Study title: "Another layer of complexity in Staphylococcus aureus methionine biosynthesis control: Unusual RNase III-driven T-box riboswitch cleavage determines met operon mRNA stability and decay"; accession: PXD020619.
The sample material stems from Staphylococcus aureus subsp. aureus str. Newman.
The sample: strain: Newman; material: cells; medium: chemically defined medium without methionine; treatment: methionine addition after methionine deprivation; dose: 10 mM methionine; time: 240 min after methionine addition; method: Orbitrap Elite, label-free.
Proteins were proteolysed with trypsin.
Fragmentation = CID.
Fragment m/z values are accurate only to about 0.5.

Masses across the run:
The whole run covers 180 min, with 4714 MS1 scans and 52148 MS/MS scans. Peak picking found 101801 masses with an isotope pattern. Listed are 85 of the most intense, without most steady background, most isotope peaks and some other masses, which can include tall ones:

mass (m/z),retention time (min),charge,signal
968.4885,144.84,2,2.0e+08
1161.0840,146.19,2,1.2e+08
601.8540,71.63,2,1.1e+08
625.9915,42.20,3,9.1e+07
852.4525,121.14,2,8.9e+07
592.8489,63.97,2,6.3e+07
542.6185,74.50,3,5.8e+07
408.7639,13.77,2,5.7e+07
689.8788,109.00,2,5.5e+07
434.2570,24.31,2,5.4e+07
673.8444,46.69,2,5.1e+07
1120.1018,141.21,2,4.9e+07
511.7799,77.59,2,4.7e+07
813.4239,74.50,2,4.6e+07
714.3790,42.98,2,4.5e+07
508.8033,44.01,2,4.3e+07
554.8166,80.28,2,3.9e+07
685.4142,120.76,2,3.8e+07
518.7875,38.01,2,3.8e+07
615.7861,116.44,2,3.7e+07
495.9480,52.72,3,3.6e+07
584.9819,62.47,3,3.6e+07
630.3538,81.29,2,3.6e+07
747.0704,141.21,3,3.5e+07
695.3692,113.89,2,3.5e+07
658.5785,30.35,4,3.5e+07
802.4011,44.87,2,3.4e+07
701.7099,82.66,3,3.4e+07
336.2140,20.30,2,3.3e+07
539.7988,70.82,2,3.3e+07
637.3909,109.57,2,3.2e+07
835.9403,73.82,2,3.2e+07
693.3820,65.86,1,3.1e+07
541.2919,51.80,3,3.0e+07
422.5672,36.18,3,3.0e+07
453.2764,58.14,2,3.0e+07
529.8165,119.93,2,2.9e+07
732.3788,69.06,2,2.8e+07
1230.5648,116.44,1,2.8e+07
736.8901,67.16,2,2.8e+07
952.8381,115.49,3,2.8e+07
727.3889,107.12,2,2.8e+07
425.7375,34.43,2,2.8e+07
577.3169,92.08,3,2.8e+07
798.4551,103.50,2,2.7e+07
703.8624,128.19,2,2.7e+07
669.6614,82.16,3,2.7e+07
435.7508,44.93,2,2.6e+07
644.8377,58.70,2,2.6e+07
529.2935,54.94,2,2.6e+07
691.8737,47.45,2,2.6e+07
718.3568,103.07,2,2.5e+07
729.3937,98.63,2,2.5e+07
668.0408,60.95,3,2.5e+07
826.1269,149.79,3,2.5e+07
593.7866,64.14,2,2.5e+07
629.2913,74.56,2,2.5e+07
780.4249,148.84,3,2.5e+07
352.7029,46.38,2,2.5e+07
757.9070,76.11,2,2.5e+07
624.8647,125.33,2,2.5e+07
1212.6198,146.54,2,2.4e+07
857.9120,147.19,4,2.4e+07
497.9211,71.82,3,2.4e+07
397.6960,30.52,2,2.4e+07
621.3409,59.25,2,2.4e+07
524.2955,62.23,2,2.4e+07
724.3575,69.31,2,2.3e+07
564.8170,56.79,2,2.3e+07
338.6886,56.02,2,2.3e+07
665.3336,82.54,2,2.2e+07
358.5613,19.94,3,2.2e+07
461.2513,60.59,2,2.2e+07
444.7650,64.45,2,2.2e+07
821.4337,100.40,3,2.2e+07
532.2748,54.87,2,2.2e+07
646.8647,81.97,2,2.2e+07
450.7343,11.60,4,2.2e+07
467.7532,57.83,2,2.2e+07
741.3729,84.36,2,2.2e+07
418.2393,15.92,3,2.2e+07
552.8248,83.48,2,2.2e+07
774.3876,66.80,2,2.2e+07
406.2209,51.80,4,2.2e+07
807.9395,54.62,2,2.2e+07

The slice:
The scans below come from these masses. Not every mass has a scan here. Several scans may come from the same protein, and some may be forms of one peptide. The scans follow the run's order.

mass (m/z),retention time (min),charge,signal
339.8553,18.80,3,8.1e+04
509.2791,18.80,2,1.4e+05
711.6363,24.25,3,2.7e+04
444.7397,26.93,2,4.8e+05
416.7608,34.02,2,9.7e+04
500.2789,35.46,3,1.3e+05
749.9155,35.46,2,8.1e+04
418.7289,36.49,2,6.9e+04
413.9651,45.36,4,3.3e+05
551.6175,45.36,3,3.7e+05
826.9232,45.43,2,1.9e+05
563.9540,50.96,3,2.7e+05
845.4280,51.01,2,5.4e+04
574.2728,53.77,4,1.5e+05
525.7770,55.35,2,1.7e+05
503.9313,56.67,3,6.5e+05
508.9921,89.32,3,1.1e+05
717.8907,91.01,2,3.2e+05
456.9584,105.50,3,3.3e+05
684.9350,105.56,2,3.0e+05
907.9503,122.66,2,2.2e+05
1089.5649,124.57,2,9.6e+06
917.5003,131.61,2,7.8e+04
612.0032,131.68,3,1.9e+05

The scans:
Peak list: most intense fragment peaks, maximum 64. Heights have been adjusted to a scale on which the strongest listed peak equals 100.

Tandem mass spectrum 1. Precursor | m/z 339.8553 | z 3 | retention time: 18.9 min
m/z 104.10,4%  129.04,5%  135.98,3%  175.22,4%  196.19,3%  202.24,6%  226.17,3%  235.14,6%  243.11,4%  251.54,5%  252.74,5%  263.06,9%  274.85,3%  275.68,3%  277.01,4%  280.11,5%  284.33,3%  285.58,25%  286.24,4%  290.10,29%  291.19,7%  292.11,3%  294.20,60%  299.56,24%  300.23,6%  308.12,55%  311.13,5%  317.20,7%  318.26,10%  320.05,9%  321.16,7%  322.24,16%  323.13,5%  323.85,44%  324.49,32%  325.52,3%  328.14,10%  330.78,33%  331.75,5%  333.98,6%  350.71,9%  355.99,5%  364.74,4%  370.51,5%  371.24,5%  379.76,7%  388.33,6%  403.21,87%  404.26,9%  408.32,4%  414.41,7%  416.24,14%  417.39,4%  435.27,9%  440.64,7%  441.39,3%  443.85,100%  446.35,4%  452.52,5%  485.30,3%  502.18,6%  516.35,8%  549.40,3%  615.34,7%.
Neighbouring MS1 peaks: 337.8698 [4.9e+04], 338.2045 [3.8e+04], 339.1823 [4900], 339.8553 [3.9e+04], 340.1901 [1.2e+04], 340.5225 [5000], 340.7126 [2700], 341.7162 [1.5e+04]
Peptide: MKNQLIDR (99%)
Source protein: Peptidase T (pepT, A6QF52)
Assignments: y1 175.22; y2 290.10; y3 403.21; y4 516.35; y7^2+ 443.85; b4 502.18; b5 615.34; b5^2+ 308.12; b5-H2O^2+ or b5-NH3^2+ 299.56; y3 13C 404.26

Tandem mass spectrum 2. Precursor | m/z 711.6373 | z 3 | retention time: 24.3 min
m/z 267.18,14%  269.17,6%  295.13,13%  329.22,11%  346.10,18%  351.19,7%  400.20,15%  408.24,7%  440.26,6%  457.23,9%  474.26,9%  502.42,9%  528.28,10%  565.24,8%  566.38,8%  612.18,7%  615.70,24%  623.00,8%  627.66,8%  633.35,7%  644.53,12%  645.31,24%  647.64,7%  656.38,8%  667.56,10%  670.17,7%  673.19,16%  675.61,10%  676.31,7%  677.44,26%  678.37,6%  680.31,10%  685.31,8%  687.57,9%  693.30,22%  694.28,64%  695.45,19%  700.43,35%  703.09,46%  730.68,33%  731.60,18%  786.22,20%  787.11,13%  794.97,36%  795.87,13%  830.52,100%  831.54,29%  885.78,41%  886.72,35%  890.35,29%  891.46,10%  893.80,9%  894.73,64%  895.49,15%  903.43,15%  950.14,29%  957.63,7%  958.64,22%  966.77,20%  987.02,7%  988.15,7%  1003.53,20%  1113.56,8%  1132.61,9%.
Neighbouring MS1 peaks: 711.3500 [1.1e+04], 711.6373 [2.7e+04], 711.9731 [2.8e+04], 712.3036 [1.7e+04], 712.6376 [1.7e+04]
Peptide: C[Carbamidomethyl]GQQAQDDVQIC[Carbamidomethyl]TQC[Carbamidomethyl]GHK (99%)
Source protein: Membrane-associated protein TcaA (tcaA, A6QJJ7)
Assignments: y7 890.35; y8 1003.53; y9^2+ 566.38; y10^2+ 615.70; y12^2+ 730.68; y13^2+ 794.97; y14^2+ 830.52; y15^2+ 894.73; y16^2+ 958.64; y17^2+ 987.02; b3 346.10; b4 474.26; b8 903.43; y2-NH3 267.18; y5-NH3 612.18; b4-NH3 457.23; b6-NH3 656.38; b12-H2O^2+ 693.30; a6 645.31; b6 or y11^2+ 673.19; y7 13C 891.46

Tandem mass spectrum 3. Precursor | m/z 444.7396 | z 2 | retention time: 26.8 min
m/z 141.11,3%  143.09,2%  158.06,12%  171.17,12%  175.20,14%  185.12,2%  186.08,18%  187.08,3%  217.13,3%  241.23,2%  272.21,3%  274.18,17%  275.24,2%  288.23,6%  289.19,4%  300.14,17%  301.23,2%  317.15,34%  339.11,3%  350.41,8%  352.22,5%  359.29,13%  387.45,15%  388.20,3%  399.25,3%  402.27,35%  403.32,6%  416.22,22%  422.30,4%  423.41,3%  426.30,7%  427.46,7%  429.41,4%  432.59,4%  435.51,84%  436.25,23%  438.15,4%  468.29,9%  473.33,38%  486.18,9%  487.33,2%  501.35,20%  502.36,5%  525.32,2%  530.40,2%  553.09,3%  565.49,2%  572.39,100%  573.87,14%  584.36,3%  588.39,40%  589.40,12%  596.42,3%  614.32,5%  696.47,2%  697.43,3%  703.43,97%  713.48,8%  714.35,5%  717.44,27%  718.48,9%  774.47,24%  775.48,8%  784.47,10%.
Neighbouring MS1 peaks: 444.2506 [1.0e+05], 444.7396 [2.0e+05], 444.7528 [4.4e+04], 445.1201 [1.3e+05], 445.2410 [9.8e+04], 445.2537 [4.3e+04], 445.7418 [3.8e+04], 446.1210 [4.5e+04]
Peptide: NAMVNAIR (99%)
Source protein: Peptidase T (pepT, A6QF52)
Assignments: y1 175.20; y2 288.23; y3 359.29; y4 473.33; y5 572.39; y6 703.43; y6^2+ 352.22; y7 774.47; b2 186.08; b3 317.15; b4 416.22; b5 530.40; b3-NH3 300.14; b4-NH3 399.25; b6-NH3 584.36; b7-H2O 696.47; b7-NH3 697.43; a2 or y1-NH3 158.06; p-H2O^2+ 435.51; y7 13C 775.48

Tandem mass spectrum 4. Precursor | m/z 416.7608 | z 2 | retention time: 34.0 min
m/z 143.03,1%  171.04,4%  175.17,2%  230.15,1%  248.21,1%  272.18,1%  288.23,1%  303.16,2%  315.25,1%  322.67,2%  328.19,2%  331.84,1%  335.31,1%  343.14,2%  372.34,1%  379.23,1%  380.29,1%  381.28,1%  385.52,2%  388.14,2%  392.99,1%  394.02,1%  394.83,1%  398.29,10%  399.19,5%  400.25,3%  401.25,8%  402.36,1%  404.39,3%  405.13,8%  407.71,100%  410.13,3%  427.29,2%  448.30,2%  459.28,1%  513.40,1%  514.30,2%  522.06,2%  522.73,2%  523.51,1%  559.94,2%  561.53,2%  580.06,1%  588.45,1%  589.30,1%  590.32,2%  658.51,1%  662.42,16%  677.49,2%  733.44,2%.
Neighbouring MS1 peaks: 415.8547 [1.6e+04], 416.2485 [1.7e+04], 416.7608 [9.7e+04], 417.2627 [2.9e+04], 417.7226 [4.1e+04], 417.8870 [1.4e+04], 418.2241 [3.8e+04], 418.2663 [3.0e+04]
Peptide: VATLLSTK (99%)
Source protein: Membrane-associated protein TcaA (tcaA, A6QJJ7)
Assignments: y4 448.30; y6 662.42; y7 733.44; b2 171.04; p-H2O^2+ 407.71

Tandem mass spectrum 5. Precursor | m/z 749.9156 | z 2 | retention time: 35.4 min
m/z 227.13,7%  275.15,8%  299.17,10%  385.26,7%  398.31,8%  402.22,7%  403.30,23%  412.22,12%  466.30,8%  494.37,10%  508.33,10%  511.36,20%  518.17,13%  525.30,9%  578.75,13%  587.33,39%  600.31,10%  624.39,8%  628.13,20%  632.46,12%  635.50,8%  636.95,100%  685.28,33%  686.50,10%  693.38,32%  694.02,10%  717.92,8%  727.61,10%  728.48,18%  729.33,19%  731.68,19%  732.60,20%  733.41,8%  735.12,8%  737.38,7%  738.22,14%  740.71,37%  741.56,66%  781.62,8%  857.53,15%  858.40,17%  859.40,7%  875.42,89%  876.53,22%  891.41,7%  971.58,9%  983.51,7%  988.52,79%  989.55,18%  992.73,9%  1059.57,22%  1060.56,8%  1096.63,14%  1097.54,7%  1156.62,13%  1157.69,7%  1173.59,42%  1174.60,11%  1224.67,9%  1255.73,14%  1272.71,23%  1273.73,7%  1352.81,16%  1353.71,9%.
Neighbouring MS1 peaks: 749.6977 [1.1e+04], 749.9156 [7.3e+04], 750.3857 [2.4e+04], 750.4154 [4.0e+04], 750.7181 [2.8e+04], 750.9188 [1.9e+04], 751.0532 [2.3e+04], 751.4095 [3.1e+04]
Peptide: ILVNAIENNDKQK (99%)
Source protein: Membrane-associated protein TcaA (tcaA, A6QJJ7)
Assignments: y2 275.15; y3 403.30; y4 518.17; y5 632.46; y7 875.42; y8 988.52; y9 1059.57; y10 1173.59; y10^2+ 587.33; y11 1272.71; y11^2+ 636.95; y12^2+ 693.38; b2 227.13; b5 511.36; b6 624.39; b10 1096.63; b11 1224.67; b12 1352.81; y3-H2O 385.26; y6-NH3 729.33; y7-NH3 858.40; y10-NH3 1156.62; b5-NH3 494.37; a4 412.22; p-H2O^2+ 740.71; y7-NH3 13C 859.40; y7 13C 876.53; y8 13C 989.55; y9 13C 1060.56; b10 13C 1097.54; y10-NH3 13C 1157.69; y10 13C 1174.60; y11 13C 1273.73; b12 13C 1353.71

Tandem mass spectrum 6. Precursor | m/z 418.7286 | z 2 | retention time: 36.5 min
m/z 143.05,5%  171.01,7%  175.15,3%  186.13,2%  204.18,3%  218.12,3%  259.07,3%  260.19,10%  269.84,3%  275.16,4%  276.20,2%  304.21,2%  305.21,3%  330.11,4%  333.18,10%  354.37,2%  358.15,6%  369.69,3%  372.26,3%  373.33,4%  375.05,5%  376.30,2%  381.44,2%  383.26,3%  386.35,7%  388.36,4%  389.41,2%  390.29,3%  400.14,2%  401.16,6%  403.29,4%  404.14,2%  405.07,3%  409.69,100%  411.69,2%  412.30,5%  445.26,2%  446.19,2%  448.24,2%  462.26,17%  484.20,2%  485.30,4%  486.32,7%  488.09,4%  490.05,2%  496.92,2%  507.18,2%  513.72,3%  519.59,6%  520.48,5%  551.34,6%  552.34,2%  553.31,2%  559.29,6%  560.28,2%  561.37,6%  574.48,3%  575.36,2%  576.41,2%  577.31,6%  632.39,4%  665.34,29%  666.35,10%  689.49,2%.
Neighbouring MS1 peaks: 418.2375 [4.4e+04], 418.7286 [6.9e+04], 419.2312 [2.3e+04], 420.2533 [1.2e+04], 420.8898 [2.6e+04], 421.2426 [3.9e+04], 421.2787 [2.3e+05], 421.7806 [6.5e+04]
Peptide: QFVSDLK (95%)
Source protein: Membrane-associated protein TcaA (tcaA, A6QJJ7)
Assignments: y2 260.19; y5 561.37; b5 577.31; b2-NH3 259.07; b5-H2O 559.29; y4 or b4 462.26; p-H2O^2+ 409.69

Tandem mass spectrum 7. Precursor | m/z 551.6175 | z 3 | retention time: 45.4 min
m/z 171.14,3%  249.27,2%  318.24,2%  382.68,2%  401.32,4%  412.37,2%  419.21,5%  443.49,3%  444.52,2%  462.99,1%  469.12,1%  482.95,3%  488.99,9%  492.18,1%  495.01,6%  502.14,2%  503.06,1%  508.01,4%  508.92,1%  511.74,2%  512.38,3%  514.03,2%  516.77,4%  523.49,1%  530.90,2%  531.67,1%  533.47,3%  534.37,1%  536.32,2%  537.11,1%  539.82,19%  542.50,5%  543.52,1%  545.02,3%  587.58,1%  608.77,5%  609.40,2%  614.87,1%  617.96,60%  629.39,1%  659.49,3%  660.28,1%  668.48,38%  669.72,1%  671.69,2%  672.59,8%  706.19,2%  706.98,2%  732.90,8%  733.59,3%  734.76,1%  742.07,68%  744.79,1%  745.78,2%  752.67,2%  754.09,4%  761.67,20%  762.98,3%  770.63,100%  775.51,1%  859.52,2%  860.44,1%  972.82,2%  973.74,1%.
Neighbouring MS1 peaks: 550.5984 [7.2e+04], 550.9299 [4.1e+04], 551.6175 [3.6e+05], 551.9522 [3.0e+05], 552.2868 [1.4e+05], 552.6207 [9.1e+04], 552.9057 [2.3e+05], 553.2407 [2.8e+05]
Peptide: IGFTPDEEIGRGPHK (99%)
Source protein: Peptidase T (pepT, A6QF52)
Assignments: y9^2+ 511.74; y11^2+ 617.96; y12^2+ 668.48; y13^2+ 742.07; y14^2+ 770.63; b2 171.14; b4 419.21; b14^2+ 754.09; y12-H2O^2+ 659.49; y13-H2O^2+ 732.90; y13-H2O^3+ 488.99; y14-H2O^2+ 761.67; b4-H2O 401.32

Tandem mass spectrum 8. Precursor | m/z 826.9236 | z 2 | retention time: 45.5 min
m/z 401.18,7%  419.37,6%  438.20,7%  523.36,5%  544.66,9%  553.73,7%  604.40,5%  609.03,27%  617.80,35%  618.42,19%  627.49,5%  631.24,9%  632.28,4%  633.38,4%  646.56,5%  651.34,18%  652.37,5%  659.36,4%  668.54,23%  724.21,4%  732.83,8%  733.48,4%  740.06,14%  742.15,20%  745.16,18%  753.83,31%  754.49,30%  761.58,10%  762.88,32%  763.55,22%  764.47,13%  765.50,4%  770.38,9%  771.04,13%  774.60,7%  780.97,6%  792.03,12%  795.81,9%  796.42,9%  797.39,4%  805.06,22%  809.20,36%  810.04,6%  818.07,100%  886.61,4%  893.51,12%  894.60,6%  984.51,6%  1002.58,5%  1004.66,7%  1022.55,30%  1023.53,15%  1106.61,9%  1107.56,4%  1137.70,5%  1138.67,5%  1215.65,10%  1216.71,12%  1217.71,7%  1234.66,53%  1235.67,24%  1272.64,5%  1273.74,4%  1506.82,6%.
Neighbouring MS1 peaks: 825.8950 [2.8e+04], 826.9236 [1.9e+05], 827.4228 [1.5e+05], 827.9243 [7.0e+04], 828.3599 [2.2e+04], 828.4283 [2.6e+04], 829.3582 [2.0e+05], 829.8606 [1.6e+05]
The same neutral mass as scan 7, at another charge and at about the same time. Shared peaks include scan 7's b4, b14^2+, y11^2+, y12^2+, y13^2+ and y14^2+.
Peptide: IGFTPDEEIGRGPHK (99%)
Source protein: Peptidase T (pepT, A6QF52)
Assignments: y4 438.20; y6 651.34; y7 764.47; y8 893.51; y9 1022.55; y10 1137.70; y11 1234.66; y11^2+ 617.80; y12^2+ 668.54; y13^2+ 742.15; y14^2+ 770.38; b4 419.37; b6 631.24; b9 1002.58; b11 1215.65; b12 1272.64; b14 1506.82; b14^2+ 753.83; y9-H2O 1004.66; y11-H2O 1216.71; y12-H2O^2+ 659.36; y13-H2O^2+ 732.83; y14-H2O^2+ 761.58; b4-H2O 401.18; b9-H2O 984.51; p-H2O^2+ 818.07; b6 13C 632.28; y6 13C 652.37; y7 13C 765.50; y8 13C 894.60; y9 13C 1023.53; y11-H2O 13C 1217.71; y11 13C 1235.67; b12 13C 1273.74

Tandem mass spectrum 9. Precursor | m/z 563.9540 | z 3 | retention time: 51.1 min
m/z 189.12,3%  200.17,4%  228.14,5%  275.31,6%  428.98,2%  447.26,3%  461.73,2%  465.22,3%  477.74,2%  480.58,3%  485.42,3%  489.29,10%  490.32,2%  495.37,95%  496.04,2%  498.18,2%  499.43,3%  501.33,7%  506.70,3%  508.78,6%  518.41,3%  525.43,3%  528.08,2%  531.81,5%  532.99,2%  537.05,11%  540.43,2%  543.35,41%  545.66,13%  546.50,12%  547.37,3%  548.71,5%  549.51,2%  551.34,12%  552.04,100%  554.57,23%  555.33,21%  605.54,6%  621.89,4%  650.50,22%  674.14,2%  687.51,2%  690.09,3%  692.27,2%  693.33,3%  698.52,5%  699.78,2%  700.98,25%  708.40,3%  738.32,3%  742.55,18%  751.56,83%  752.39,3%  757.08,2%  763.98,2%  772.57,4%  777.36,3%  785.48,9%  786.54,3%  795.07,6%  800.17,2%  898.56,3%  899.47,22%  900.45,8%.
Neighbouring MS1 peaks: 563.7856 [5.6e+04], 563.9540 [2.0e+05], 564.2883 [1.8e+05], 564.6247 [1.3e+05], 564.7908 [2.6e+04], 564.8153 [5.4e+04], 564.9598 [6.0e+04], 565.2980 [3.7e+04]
Peptide: TSTTGLLSHVMN[Deamidated]GDKK (95%)
Source protein: UDP-N-acetylmuramate--L-alanine ligase (murC, A6QHS3)
Assignments: y2 275.31; y4 447.26; y6 693.33; y8^2+ 465.22; y9^2+ 508.78; y11^2+ 621.89; y12^2+ 650.50; y13^2+ 700.98; y14^2+ 751.56; y15^2+ 795.07; b2 189.12; b9 898.56; y14-H2O^2+ 742.55; y14-H2O^3+ 495.37; b6-H2O 543.35

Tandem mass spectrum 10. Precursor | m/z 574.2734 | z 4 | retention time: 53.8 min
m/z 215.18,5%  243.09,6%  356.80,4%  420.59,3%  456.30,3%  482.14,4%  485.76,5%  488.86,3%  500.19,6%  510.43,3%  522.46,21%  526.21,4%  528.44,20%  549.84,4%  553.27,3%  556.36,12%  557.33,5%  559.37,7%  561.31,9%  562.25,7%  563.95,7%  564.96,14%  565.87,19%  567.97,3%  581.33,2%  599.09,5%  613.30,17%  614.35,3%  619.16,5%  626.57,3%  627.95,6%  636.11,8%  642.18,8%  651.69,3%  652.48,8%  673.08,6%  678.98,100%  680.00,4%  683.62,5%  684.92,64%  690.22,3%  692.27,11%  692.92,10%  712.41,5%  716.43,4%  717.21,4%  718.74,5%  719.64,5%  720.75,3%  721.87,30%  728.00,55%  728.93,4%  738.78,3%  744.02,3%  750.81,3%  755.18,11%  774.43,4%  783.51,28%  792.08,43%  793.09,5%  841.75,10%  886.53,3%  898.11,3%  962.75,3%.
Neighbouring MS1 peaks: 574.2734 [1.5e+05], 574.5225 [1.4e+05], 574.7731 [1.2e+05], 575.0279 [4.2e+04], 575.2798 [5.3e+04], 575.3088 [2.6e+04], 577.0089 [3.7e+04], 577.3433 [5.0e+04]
Peptide: IEQELVQAEQAQHDHDFEK (99%)
Source protein: Uncharacterized protein (NWMN_0545, A0A0H3KB68)
Assignments: y9^2+ 563.95; y10^2+ 627.95; y11^2+ 692.27; y12^2+ 728.00; y13^2+ 792.08; y14^2+ 841.75; y14^3+ 561.31; y15^2+ 898.11; y16^3+ 642.18; b2 243.09; b4 500.19; b5 613.30; b6 712.41; y18-H2O^3+ 721.87; a2 215.18; y8^2+ or y13^3+ 528.44; b5 13C 614.35

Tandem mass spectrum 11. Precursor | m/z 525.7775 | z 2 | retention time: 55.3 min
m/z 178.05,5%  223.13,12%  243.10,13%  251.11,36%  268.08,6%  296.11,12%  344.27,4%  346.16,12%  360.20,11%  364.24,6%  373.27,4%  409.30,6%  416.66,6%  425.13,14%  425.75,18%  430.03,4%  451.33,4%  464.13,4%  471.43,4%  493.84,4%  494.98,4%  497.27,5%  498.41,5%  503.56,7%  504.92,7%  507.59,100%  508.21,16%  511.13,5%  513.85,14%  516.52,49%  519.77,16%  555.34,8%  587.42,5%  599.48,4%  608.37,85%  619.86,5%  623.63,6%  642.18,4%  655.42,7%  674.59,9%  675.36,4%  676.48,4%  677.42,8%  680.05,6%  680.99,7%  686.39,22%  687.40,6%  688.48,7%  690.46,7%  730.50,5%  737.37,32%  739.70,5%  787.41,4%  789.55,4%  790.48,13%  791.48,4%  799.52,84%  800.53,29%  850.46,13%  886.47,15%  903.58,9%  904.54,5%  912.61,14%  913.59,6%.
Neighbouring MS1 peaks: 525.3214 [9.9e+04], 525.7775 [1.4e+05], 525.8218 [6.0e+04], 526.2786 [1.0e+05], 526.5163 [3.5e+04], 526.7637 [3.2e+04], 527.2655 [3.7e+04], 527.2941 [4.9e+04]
Peptide: EALETFGGVK (95%)
Source protein: UDP-N-acetylmuramate--L-alanine ligase (murC, A6QHS3)
Assignments: y4 360.20; y6 608.37; y7 737.37; y8 850.46; y8^2+ 425.75; y9-H2O 903.58; b3-H2O 296.11; b4-H2O 425.13; b8-H2O 787.41; b9-H2O 886.47; p-H2O^2+ 516.52

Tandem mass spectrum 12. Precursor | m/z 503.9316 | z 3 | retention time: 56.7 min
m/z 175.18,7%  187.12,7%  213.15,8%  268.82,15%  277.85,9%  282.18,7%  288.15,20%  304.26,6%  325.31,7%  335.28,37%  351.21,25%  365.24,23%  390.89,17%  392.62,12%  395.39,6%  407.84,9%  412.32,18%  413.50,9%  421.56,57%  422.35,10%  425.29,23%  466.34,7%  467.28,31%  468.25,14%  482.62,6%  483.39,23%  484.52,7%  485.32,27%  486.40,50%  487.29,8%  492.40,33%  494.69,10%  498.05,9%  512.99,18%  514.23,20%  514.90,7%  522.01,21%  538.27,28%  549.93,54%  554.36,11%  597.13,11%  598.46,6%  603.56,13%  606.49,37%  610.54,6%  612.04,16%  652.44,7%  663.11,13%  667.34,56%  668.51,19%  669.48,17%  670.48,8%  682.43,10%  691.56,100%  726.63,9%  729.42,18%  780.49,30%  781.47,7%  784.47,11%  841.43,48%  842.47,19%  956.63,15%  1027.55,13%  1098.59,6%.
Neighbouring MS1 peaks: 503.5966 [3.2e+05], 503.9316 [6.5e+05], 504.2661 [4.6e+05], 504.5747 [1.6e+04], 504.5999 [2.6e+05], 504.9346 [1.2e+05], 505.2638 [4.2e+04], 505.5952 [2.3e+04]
Peptide: KGIIAWGDDEHLR (99%)
Source protein: UDP-N-acetylmuramate--L-alanine ligase (murC, A6QHS3)
Assignments: y1 175.18; y2 288.15; y3 425.29; y3^2+ 213.15; y4 554.36; y4^2+ 277.85; y6 784.47; y6^2+ 392.62; y8 1027.55; y8^2+ 514.23; y9 1098.59; y9^2+ 549.93; y10^2+ 606.49; y11^2+ 663.11; y12^2+ 691.56; b4 412.32; b5 483.39; b6^2+ 335.28; b9 956.63; b11^2+ 612.04; y12-H2O^2+ 682.43; b3-NH3 282.18; b4-NH3 395.39; b5-NH3 466.34; b8^2+ or y7^2+ 421.56; y7 or b8 841.43; p-H2O^3+ 498.05; b5 13C 484.52

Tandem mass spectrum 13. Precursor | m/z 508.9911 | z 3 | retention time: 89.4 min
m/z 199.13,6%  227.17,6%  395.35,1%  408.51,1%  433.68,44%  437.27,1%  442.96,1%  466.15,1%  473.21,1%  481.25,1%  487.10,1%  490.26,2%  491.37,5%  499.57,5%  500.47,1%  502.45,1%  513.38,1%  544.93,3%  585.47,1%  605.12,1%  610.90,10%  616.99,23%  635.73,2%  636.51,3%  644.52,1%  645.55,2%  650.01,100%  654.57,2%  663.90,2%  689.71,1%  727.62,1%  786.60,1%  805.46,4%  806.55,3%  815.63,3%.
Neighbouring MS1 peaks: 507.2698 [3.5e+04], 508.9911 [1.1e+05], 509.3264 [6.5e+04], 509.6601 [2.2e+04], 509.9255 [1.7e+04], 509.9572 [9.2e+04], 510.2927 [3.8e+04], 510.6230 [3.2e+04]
Peptide: ILPLPHIIDIPKR (60%)
Source protein: Peptidase T (pepT, A6QF52), if the peptide is right
Assignments: y9^2+ 544.93; y11^2+ 650.01; y11^3+ 433.68; b2 227.17; a2 199.13

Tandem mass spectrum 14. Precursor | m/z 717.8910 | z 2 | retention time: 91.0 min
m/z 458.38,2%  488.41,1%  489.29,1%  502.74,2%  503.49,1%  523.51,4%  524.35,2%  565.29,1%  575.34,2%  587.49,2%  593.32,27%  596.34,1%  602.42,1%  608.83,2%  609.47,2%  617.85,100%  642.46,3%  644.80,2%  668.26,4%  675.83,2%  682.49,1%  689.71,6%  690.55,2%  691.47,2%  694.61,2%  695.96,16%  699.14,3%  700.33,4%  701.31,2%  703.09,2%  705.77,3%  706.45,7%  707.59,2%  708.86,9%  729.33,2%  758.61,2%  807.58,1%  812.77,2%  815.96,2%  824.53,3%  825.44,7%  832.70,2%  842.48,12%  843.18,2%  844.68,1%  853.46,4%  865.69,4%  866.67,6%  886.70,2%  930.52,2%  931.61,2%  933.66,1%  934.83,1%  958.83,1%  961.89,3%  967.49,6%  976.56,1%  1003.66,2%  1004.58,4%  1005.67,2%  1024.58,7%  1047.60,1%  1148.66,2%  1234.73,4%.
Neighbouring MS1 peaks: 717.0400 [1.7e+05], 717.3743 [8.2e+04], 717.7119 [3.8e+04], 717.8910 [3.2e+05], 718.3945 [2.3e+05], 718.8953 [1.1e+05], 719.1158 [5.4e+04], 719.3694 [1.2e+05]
Peptide: VTPIGNFIPGTYR (99%)
Source protein: Membrane-associated protein TcaA (tcaA, A6QJJ7)
Assignments: y5 593.32; y6 706.45; y7 853.46; y8 967.49; y9 1024.58; y11 1234.73; y11^2+ 617.85; b8 842.48; b8-H2O 824.53; b8-NH3 825.44; p-H2O^2+ 708.86; y6 13C 707.59

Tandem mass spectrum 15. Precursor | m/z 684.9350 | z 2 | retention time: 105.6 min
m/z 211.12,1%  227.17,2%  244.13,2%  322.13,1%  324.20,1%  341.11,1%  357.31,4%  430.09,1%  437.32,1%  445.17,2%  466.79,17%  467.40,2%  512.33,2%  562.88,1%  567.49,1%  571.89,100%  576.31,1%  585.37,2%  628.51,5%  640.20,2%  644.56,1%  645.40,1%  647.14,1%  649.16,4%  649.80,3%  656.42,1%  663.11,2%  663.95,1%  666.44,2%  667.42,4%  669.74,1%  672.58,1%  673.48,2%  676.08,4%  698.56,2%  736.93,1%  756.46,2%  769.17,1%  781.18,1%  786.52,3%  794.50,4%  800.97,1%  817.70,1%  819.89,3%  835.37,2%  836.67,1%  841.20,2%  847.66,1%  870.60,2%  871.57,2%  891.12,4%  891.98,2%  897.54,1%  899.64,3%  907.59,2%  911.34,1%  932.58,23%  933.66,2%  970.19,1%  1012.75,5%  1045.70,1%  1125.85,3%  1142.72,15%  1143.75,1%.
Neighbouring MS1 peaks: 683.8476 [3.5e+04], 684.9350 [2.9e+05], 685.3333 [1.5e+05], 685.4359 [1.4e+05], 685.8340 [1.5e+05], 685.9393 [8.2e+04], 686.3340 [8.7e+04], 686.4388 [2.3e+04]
Peptide: ILPLPHIIDIPK (99%)
Source protein: Peptidase T (pepT, A6QF52)
Assignments: y2 244.13; y3 357.31; y5 585.37; y8 932.58; y8^2+ 466.79; y10 1142.72; y10^2+ 571.89; y11^2+ 628.51; b9 1012.75; b10 1125.85; p-H2O^2+ 676.08; y8 13C 933.66; y10 13C 1143.75

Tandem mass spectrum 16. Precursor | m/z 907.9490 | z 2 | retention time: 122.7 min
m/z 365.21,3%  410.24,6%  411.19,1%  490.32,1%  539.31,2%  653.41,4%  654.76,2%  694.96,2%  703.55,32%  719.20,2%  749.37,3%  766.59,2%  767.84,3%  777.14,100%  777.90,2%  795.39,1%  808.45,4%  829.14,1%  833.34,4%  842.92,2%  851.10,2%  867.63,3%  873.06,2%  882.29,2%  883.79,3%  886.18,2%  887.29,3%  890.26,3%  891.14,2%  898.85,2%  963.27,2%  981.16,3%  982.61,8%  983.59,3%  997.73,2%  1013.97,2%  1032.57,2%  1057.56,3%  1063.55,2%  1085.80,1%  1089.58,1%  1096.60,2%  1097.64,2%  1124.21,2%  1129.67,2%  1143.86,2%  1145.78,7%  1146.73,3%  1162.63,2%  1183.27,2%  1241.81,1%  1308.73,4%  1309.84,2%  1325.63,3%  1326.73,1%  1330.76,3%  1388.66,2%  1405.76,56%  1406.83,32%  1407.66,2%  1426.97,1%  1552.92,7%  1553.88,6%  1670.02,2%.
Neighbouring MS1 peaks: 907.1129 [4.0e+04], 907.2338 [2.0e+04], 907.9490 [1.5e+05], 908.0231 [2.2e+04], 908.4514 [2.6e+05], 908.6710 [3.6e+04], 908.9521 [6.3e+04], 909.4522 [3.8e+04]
Peptide: YVFPYYDTLYTLEK (99%)
Source protein: Uncharacterized protein (NWMN_0583, A0A0H3KB96)
Assignments: y5 653.41; y7 867.63; y8 982.61; y9 1145.78; y10 1308.73; y11 1405.76; y11^2+ 703.55; y12 1552.92; y12^2+ 777.14; b3 410.24; b6 833.34; b9 1162.63; b10 1325.63; b3 13C 411.19; y8 13C 983.59; y9 13C 1146.73; y10 13C 1309.84; b10 13C 1326.73; y11 13C 1406.83; y12 13C 1553.88

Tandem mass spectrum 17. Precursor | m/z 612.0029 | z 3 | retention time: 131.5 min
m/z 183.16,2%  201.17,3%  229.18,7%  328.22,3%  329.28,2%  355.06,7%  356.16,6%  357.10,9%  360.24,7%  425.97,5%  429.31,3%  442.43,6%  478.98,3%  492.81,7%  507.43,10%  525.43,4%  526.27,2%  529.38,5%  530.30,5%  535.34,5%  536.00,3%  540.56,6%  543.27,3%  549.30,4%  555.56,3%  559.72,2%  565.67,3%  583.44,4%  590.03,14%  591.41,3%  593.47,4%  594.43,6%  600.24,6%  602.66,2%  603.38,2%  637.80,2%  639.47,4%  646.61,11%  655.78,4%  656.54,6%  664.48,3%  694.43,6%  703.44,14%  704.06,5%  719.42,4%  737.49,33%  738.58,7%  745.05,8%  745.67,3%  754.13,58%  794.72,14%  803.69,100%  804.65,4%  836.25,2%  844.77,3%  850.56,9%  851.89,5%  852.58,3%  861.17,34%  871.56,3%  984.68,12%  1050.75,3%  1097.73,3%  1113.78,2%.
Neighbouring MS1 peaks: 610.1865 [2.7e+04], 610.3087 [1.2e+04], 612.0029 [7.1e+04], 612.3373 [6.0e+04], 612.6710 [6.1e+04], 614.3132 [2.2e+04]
Relative to scan 11, the neutral mass is about 783.45 Da heavier. Shared peaks include that scan's y4, y7 and y8.
Peptide: LDVTNIKEALETFGGVK (99%)
Source protein: UDP-N-acetylmuramate--L-alanine ligase (murC, A6QHS3)
Assignments: y4 360.24; y5 507.43; y7 737.49; y8 850.56; y10 1050.75; y11^2+ 590.03; y12^2+ 646.61; y13^2+ 703.44; y14^2+ 754.13; y15^2+ 803.69; y16^2+ 861.17; b2 229.18; b3 328.22; b4 429.31; b5 543.27; b6 656.54; b9 984.68; b10 1097.73; b12^2+ 664.48; y6-NH3 591.41; y7-H2O 719.42; y14-H2O^2+ 745.05; b6-NH3 639.47; a2 201.17; y15-H2O^2+ or b15^2+ 794.72; y7 13C 738.58

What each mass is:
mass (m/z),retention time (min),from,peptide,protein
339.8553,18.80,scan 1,MKNQLIDR,pepT
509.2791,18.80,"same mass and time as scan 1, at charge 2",MKNQLIDR,pepT
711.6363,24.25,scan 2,C[Carbamidomethyl]GQQAQDDVQIC[Carbamidomethyl]TQC[Carbamidomethyl]GHK,tcaA
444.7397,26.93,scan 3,NAMVNAIR,pepT
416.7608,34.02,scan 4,VATLLSTK,tcaA
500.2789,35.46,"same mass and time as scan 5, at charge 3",ILVNAIENNDKQK,tcaA
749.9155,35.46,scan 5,ILVNAIENNDKQK,tcaA
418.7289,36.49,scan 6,QFVSDLK,tcaA
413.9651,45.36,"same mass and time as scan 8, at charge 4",IGFTPDEEIGRGPHK,pepT
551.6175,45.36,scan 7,IGFTPDEEIGRGPHK,pepT
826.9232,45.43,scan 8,IGFTPDEEIGRGPHK,pepT
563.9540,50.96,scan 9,TSTTGLLSHVMN[Deamidated]GDKK,murC
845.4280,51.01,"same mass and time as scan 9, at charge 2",TSTTGLLSHVMN[Deamidated]GDKK,murC
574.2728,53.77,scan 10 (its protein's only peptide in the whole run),IEQELVQAEQAQHDHDFEK,Uncharacterized protein (A0A0H3KB68) (rests on one peptide)
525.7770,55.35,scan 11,EALETFGGVK,murC
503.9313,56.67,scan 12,KGIIAWGDDEHLR,murC
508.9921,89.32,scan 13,ILPLPHIIDIPKR (uncertain),"pepT, if the peptide is right"
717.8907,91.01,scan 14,VTPIGNFIPGTYR,tcaA
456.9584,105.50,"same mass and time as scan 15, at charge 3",ILPLPHIIDIPK,pepT
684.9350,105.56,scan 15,ILPLPHIIDIPK,pepT
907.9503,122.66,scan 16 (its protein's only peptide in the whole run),YVFPYYDTLYTLEK,Uncharacterized protein (A0A0H3KB96) (rests on one peptide)
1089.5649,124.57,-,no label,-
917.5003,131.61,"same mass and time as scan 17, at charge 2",LDVTNIKEALETFGGVK,murC
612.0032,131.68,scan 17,LDVTNIKEALETFGGVK,murC

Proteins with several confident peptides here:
- Scans 1, 3, 7, 8 and 15: 4 peptides of Peptidase T (pepT, A6QF52). These scans cover residues 1-8, 168-182, 230-237 and 326-337 of its 408 residues. Scan 13 may belong here too.
- Scans 2, 4, 5, 6 and 14: 5 peptides of Membrane-associated protein TcaA (tcaA, A6QJJ7). These scans cover residues 7-24, 82-102, 126-132 and 210-222 of its 460 residues.
- Scans 9, 11, 12 and 17: 4 peptides of UDP-N-acetylmuramate--L-alanine ligase (murC, A6QHS3). These scans cover residues 113-128, 198-210 and 280-296 of its 437 residues.